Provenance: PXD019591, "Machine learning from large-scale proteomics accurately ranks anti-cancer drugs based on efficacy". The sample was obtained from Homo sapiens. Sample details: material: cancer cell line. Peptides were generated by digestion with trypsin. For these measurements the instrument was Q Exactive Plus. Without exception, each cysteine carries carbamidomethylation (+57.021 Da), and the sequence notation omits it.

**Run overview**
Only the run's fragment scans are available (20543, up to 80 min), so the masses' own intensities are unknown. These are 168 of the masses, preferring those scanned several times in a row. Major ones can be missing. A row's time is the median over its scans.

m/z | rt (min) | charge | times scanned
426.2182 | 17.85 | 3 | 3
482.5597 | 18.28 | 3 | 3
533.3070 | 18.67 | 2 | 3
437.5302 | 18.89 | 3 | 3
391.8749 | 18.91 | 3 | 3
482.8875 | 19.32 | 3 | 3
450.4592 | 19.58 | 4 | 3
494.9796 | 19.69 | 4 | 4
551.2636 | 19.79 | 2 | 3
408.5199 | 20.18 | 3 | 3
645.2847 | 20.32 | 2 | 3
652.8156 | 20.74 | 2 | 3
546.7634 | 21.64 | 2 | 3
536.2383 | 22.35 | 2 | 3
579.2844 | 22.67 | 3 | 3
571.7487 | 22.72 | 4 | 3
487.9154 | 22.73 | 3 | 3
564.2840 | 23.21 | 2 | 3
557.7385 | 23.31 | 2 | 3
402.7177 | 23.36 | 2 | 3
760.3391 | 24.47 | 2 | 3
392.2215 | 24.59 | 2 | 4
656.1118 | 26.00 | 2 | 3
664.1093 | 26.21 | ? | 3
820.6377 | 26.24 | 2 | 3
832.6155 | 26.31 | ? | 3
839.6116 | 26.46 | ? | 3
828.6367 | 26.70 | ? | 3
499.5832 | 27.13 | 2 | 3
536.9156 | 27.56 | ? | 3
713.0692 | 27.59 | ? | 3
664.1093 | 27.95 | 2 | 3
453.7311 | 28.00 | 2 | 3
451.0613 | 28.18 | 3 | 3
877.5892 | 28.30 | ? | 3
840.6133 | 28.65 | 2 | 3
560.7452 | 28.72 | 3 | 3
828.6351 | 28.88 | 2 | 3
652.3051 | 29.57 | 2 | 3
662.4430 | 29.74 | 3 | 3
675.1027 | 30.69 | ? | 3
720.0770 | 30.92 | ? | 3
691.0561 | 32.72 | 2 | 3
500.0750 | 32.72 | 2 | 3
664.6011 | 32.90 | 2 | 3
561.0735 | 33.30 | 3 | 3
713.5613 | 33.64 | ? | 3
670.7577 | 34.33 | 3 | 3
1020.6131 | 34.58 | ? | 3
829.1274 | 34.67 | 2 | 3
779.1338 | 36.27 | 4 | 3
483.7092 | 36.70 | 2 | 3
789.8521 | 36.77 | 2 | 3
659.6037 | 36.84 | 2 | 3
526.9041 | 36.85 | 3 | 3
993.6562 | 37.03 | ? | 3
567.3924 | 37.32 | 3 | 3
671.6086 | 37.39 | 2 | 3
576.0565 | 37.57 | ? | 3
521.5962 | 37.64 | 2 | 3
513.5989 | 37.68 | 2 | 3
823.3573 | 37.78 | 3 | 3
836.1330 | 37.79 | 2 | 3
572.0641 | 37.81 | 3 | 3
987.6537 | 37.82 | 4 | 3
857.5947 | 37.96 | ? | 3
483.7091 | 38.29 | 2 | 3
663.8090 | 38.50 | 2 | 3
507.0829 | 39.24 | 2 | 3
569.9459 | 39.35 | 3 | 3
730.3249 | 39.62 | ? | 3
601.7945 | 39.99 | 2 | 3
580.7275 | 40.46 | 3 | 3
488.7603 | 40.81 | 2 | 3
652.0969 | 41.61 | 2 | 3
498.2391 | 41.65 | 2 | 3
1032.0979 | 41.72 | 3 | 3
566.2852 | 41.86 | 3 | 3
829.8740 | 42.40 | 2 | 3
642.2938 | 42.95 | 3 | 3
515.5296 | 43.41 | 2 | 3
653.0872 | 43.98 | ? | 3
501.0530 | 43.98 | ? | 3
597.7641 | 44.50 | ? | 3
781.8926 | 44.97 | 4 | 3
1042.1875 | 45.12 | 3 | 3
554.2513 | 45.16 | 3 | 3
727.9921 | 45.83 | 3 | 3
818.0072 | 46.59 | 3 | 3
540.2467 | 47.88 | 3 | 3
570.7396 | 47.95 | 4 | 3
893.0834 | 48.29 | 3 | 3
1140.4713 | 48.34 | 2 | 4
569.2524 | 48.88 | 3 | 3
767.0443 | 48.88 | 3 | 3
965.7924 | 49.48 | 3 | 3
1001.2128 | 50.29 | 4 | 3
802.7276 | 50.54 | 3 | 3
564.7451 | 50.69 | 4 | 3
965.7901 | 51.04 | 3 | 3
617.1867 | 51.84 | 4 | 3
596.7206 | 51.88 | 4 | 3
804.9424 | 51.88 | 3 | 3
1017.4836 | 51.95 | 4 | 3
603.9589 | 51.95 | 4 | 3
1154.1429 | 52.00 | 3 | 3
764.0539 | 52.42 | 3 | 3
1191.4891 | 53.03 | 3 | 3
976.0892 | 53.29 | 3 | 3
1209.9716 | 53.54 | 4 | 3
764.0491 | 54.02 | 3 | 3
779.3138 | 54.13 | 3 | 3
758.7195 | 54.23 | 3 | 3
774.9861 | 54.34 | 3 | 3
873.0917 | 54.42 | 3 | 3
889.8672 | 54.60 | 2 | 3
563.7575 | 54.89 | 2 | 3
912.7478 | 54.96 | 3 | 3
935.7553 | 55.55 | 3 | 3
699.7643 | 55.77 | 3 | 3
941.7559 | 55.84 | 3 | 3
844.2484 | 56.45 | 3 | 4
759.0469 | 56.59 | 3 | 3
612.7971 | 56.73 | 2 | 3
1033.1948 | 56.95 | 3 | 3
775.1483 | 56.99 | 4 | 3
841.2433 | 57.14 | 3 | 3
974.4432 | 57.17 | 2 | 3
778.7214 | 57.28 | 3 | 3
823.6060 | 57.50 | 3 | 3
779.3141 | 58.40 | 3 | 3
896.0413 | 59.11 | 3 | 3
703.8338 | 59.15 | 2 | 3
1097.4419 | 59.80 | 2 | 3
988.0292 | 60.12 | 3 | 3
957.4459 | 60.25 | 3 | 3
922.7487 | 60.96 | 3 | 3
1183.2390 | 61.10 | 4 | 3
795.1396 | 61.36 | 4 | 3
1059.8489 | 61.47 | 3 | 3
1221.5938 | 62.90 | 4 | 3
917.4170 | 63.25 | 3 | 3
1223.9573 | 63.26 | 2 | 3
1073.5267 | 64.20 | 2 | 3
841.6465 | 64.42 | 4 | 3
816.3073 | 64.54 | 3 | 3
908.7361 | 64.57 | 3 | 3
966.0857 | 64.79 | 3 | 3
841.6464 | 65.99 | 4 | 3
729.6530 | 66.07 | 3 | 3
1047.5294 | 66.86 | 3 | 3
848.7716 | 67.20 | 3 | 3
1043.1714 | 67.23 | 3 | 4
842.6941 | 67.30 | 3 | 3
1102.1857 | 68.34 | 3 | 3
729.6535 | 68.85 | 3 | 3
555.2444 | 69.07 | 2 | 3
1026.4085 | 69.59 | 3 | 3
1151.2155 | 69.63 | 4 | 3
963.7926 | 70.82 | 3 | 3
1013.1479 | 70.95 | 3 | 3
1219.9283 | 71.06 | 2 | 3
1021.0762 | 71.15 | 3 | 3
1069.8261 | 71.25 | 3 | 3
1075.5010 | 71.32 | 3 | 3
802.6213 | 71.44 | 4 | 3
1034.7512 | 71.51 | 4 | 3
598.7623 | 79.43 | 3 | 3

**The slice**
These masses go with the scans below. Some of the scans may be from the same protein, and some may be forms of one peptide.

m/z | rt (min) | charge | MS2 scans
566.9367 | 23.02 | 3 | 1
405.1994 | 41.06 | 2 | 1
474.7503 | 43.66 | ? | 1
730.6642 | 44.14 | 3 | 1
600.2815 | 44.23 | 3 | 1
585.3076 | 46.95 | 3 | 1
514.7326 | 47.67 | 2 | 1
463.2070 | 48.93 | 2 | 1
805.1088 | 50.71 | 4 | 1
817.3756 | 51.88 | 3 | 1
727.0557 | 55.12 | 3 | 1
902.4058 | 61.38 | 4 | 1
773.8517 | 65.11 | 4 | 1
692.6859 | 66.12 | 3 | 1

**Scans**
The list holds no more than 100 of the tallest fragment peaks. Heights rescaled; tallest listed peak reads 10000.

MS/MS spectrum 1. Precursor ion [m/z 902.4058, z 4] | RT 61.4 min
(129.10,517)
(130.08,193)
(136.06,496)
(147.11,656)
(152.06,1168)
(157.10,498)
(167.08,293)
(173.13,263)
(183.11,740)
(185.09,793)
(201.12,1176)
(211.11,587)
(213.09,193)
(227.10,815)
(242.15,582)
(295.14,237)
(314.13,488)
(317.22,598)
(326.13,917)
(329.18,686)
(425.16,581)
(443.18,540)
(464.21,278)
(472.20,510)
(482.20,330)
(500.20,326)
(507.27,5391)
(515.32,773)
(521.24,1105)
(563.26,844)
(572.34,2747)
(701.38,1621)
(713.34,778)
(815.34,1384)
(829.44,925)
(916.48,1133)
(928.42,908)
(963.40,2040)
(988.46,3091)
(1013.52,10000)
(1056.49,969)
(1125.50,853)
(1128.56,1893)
Matched peaks: y1 147.11, y3 317.22, y5 515.32, y6 572.34, y7 701.38, y8 829.44, y10 1013.52, y10++ 507.27, y11 1128.56, b8 815.34, b9 928.42, b10 1056.49, y1-H2O 129.10, y1-NH3 130.08, b2-H2O 211.11, b3-H2O 326.13, b11-H3PO4 1125.50, a2 201.12, internal PS-CO 157.10, internal PS-H2O 167.08, internal PS 185.09, internal DP 213.09, internal PE 227.10, internal LQ 242.15, internal PES 314.13, internal PESE 443.18, internal PSTGE 472.20, internal PESEG 500.20
Interpretation: EVDPSTGELQS(ph)LQMPESEGPSSLDPSQEGPTGLK - about even, 50%; else EVDPSTGELQSLQMPES(ph)EGPSSLDPSQEGPTGLK - less likely, 15%; else EVDPSTGELQSLQMPESEGPS(ph)SLDPSQEGPTGLK - less likely, 10%; else EVDPSTGELQSLQMPESEGPSS(ph)LDPSQEGPTGLK - less likely, 10%

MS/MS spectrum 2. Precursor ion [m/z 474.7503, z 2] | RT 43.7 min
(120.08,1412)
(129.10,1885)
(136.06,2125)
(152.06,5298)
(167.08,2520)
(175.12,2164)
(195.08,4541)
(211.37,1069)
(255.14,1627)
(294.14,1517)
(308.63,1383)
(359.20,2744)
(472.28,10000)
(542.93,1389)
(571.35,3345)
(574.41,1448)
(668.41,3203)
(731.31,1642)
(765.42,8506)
Matched peaks: y1 175.12, y3 359.20, y4 472.28, y5 571.35, y6 668.41, y2-NH3 255.14
Interpretation: LS(ph)PVISPR - almost certain, 99%

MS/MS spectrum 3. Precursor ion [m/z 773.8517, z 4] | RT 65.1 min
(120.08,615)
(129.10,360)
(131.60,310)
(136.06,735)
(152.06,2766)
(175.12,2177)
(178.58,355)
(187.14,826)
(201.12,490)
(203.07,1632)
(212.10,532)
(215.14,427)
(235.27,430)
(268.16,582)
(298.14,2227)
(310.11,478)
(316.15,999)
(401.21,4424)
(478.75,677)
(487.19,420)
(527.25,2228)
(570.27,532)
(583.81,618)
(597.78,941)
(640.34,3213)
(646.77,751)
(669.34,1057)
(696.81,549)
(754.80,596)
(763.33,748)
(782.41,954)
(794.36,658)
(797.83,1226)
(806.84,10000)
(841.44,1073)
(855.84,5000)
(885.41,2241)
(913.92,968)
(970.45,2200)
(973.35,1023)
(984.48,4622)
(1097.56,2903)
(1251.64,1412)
Matched peaks: y1 175.12, y3 401.21, y11++ 646.77, y13++ 754.80, y15++ 855.84, b2 203.07, b3 316.15, b8 885.41, b9 984.48, b10 1097.56, y5-H3PO4 527.25, y6-H3PO4 640.34, y9-H3PO4 970.45, y11-H3PO4++ 597.78, y14-H3PO4++ 763.33, y15-H3PO4++ 806.84, b3-H2O 298.14, b12-H2O 1251.64, internal TL-CO 187.14, internal SL 201.12, internal TL 215.14, Imm-F 120.08
Interpretation: DSLLDGHFVLATLSDTDSHSQDLGS(ph)PER - almost certain, 99%

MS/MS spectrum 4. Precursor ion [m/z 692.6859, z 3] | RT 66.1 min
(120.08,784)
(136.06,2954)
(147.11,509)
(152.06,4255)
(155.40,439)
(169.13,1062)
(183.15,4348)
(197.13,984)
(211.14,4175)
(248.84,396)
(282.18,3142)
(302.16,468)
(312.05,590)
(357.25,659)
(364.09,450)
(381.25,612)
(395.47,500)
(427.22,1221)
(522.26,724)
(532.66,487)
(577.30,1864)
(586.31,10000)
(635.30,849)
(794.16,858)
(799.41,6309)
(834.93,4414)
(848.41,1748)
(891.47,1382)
Matched peaks: none made
Interpretation: not identified

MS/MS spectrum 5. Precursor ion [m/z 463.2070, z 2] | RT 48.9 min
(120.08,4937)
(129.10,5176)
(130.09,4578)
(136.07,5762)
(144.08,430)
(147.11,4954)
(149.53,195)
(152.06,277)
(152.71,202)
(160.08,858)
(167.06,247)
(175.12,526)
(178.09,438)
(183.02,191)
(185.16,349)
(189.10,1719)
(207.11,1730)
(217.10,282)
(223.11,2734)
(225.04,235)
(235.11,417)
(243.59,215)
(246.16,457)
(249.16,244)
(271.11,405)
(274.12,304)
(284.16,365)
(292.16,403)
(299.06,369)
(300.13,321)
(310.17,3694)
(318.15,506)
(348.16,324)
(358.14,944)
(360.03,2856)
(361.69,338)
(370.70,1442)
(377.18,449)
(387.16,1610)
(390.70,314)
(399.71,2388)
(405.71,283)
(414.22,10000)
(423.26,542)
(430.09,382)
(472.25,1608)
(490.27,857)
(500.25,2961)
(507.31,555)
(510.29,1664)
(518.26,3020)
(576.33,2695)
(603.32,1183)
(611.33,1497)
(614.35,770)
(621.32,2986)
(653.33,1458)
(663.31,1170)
Matched peaks: y1 147.11, y2 310.17, y3 423.26, y4 510.29, y5 611.33, y1-H2O 129.10, y1-NH3 130.09, y2-H2O 292.16, y6-H2O++ 370.70, b2-H3PO4 217.10, b3-H3PO4 318.15, b5-H3PO4 518.26, parent-H3PO4++ 414.22, Imm-F 120.08, Imm-Y 136.07
Interpretation: S(ph)FTSLYK - highly likely, 95%

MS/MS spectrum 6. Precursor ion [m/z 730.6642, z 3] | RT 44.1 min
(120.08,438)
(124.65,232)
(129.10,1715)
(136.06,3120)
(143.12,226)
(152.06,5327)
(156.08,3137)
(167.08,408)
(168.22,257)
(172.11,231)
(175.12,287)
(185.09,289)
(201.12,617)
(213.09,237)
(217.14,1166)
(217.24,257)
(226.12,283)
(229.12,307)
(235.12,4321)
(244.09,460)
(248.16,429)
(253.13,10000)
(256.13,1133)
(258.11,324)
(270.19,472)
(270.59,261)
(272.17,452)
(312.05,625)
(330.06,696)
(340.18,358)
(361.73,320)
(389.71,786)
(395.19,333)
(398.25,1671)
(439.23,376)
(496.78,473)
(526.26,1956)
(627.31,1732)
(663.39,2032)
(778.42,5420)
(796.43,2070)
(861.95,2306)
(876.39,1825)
Matched peaks: y1 156.08, y2 253.13, y4 439.23, y5 526.26, y6 627.31, b2 270.19, b3 398.25, b7 876.39, y2-H2O 235.12, b6-H3PO4 663.39, b7-H3PO4 778.42, b7-H3PO4++ 389.71, b9-H3PO4++ 496.78, internal DL-CO 201.12, internal QP 226.12, internal DL 229.12, internal DQ 244.09
Interpretation: IRQPS(ph)VDLTDDDQTSSVPH - almost certain, 99%

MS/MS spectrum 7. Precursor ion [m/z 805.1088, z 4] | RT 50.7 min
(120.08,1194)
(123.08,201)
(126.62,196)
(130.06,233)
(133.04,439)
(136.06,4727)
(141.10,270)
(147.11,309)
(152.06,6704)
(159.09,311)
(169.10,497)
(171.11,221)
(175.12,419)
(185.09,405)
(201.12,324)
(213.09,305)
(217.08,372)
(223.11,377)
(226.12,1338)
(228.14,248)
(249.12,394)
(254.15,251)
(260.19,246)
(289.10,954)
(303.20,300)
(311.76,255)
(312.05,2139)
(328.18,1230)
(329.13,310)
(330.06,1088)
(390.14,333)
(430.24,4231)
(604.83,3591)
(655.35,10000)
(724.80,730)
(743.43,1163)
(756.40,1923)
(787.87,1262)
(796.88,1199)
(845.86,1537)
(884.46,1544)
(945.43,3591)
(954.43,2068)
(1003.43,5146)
Matched peaks: y1 175.12, y4 430.24, y6 655.35, y6++ 328.18, y7 756.40, y8 884.46, y24+++ 954.43, b2 228.14, b12++ 724.80, b14++ 845.86, b16++ 1003.43, y16-NH3++ 945.43, b14-H3PO4++ 796.88, internal PA-CO 141.10, internal PA 169.10, internal LG 171.11, internal PS 185.09, internal PQ 226.12, internal CQ 289.10, internal PAC 329.13, internal CQT 390.14, Imm-C(cam) 133.04, Imm-W 159.09
Interpretation: RAELGS(ph)WSSQEHLEWEPACQTPQPSAR - less likely, 35%; else RAELGSWS(ph)SQEHLEWEPACQTPQPSAR - less likely, 30%; else RAELGSWSS(ph)QEHLEWEPACQTPQPSAR - less likely, 25%

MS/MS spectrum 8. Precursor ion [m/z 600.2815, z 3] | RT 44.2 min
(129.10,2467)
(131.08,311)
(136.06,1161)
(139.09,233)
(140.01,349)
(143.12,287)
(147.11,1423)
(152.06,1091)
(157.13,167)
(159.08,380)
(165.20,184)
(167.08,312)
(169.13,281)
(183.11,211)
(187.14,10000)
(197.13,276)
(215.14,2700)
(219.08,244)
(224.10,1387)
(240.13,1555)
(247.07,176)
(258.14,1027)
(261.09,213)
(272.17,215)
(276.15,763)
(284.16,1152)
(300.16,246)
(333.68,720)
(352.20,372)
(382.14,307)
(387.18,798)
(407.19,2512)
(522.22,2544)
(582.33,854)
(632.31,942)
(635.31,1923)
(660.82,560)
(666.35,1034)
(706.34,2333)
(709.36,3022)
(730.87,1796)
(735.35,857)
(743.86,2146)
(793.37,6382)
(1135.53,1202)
Matched peaks: y1 147.11, y2 276.15, y3 407.19, y4 522.22, y5 635.31, y6 706.34, y7 793.37, y10 1135.53, y11++ 632.31, y12++ 660.82, y13++ 709.36, b2 215.14, b3 382.14, y1-H2O 129.10, y2-H2O 258.14, y14-H3PO4++ 743.86, b2-H2O 197.13, b3-H3PO4 284.16, a2 187.14, internal SA-CO 131.08, internal SA 159.08, internal DM-CO 219.08, internal DM 247.07, internal ME 261.09, internal ALD 300.16, internal SALD 387.18
Interpretation: TLS(ph)PGKENVSALDMEK - almost certain, 99%

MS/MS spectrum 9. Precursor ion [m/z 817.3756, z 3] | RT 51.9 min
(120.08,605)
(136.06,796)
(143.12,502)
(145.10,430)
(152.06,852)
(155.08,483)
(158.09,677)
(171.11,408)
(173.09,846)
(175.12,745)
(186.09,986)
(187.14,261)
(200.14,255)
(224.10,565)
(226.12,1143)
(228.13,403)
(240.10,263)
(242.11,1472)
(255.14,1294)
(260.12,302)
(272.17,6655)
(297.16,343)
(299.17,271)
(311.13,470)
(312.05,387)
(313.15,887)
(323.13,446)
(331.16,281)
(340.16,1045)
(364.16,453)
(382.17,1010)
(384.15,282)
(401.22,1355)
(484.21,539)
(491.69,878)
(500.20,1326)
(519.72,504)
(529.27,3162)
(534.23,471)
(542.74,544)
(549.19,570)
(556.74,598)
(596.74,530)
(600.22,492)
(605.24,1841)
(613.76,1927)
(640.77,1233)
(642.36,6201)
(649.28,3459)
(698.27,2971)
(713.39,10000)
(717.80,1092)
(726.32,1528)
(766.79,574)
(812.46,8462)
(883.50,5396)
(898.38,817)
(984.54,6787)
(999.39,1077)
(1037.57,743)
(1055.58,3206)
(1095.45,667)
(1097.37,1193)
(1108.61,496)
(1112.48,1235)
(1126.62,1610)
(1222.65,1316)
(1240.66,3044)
Matched peaks: y1 175.12, y2 272.17, y3 401.22, y4 529.27, y5 642.36, y6 713.39, y7 812.46, y8 883.50, y9 984.54, y10 1055.58, y11 1126.62, y12 1240.66, b3 260.12, b4 331.16, b10 1097.37, y1-NH3 158.09, y2-NH3 255.14, y10-H2O 1037.57, y11-H2O 1108.61, y12-H2O 1222.65, b3-H2O 242.11, b4-H2O 313.15, b10-H3PO4 999.39, b11-H3PO4 1112.48, internal AV-CO 143.12, internal TA-CO 145.10, internal TA-H2O 155.08, internal AV 171.11, internal TA 173.09, internal NA 186.09, internal NI-CO 200.14, internal NI 228.13, internal INA 299.17, internal PCNNN 600.22
Interpretation: ASTAS(ph)PCNNNINAATAVALQEPR - almost certain, 98%

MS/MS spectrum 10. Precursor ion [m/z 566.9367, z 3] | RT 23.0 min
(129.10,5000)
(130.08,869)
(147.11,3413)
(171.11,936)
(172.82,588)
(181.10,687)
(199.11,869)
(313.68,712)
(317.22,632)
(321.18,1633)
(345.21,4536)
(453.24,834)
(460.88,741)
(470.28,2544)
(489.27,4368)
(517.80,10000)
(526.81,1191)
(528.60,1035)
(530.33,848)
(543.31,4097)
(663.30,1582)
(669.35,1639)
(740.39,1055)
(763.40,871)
Matched peaks: y1 147.11, y3 345.21, y5 543.31, b5 489.27, y1-H2O 129.10, y1-NH3 130.08, y6-H3PO4++ 313.68, y7-H3PO4 740.39, b2-NH3 199.11, b7-H2O 669.35
Interpretation: KSVSSPTSSNT(ph)PTPTK - more likely than not, 75%; else KSVSSPTSS(ph)NTPTPTK - less likely, 5%; else KSVSSPTS(ph)SNTPTPTK - less likely, 5%

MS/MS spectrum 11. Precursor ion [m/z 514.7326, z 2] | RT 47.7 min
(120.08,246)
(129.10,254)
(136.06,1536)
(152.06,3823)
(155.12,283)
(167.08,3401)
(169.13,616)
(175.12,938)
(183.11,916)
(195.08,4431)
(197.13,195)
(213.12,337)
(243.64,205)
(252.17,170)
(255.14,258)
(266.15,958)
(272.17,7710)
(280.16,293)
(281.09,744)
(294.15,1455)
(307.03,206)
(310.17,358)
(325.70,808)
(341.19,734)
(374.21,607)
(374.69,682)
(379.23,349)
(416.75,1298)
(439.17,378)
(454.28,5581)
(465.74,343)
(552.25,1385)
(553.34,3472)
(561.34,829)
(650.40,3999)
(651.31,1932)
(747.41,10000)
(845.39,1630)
Relative to scan 2, this peptide measures about 79.96 Da heavier. Recurring here: that scan's y1. Shifted by that mass: that scan's y3 to 439.17, y4 to 552.25.
Matched peaks: y1 175.12, y2 272.17, y3 439.17, y4 552.25, y6++ 374.69, b2 281.09, y2-NH3 255.14, y3-H3PO4 341.19, y4-H3PO4 454.28, y5-H3PO4 553.34, y6-H3PO4 650.40, y6-H3PO4++ 325.70, b2-H3PO4 183.11, b3-H3PO4 280.16, b4-H3PO4 379.23, parent-H3PO4++ 465.74, internal PV-CO 169.13, internal PV 197.13
Interpretation: LS(ph)PVIS(ph)PR - almost certain, 99%

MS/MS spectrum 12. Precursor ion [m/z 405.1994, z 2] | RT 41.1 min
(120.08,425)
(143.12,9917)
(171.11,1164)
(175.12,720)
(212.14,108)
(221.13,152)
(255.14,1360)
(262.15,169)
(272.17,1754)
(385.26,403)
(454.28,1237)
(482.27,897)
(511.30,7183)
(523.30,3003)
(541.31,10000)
Matched peaks: y1 175.12, y2 272.17, y3 385.26, b2 171.11, y2-NH3 255.14, y4-H3PO4 454.28, y5-H3PO4 541.31, a2 143.12
Interpretation: GISS(ph)LPR - highly likely, 90%; else GIS(ph)SLPR - less likely, 5%

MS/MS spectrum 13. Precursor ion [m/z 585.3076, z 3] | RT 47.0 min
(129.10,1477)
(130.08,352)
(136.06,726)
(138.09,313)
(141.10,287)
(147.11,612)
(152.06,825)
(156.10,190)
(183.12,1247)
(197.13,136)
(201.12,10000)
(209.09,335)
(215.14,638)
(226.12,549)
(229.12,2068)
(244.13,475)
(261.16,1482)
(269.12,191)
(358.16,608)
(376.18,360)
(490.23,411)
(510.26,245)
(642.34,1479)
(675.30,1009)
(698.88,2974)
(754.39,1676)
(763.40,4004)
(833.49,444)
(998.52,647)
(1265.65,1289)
Matched peaks: y1 147.11, y2 261.16, y3 376.18, y4 490.23, y6 675.30, y9 998.52, y11++ 642.34, y12++ 698.88, y13++ 763.40, b2 229.12, b3 358.16, y1-H2O 129.10, y1-NH3 130.08, y2-NH3 244.13, y11-H2O 1265.65, y13-H2O++ 754.39, a2 201.12
Interpretation: DLEIERPILGQNDNK - almost certain, 99%

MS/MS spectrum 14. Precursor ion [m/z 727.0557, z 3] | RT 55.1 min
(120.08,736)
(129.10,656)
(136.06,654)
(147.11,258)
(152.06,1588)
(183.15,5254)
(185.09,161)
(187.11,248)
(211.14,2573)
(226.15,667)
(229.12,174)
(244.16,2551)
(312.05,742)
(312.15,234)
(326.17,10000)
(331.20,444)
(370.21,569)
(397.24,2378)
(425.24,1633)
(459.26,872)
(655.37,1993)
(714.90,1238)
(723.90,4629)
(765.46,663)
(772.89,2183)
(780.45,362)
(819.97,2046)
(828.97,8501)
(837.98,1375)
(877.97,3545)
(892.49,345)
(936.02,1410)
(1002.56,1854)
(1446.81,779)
Matched peaks: y1 147.11, y2 244.16, y3 331.20, y5 459.26, y7 655.37, y15++ 772.89, y17++ 877.97, b2 211.14, b3 326.17, b4 425.24, y1-H2O 129.10, y2-H2O 226.15, y4-H2O 370.21, y10-H3PO4 892.49, y15-H3PO4 1446.81, y15-H3PO4++ 723.90, y16-H3PO4++ 780.45, y17-H3PO4++ 828.97, y19-H3PO4++ 936.02, a2 183.15, a4 397.24, internal PS 185.09, internal LD 229.12, internal DVP 312.15
Interpretation: PLDVPLPSTIRPAS(ph)PVAGSPK - highly likely, 90%

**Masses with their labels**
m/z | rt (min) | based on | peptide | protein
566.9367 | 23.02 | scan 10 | KSVSSPTSSNT(ph)PTPTK (site uncertain) | SPECC1
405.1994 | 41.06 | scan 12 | GISS(ph)LPR (site uncertain) | LMO7
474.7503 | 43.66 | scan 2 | LS(ph)PVISPR | PDE4D (or a close relative)
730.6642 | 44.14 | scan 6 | IRQPS(ph)VDLTDDDQTSSVPH | CEP170
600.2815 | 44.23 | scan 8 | TLS(ph)PGKENVSALDMEK | PNN
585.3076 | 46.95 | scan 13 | DLEIERPILGQNDNK | NDRG3
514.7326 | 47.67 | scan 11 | LS(ph)PVIS(ph)PR | PDE4D (or a close relative)
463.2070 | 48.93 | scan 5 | S(ph)FTSLYK | CEP170
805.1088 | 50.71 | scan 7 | RAELGS(ph)WSSQEHLEWEPACQTPQPSAR (site uncertain) | KIFC3
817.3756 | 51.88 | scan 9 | ASTAS(ph)PCNNNINAATAVALQEPR | LARP4
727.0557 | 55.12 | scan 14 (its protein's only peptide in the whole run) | PLDVPLPSTIRPAS(ph)PVAGSPK | COASY (or a close relative) (rests on one peptide)
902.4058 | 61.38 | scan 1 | EVDPSTGELQS(ph)LQMPESEGPSSLDPSQEGPTGLK (site uncertain) | SQSTM1
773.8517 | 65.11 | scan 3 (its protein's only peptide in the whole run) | DSLLDGHFVLATLSDTDSHSQDLGS(ph)PER | RAD9A (rests on one peptide)
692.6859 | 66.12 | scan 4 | no label | -

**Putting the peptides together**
- Scans 5 and 6: 2 peptides of Centrosomal protein of 170 kDa (CEP170, Q5SW79). These scans cover residues 958-964 and 1015-1033 of its 1584 residues.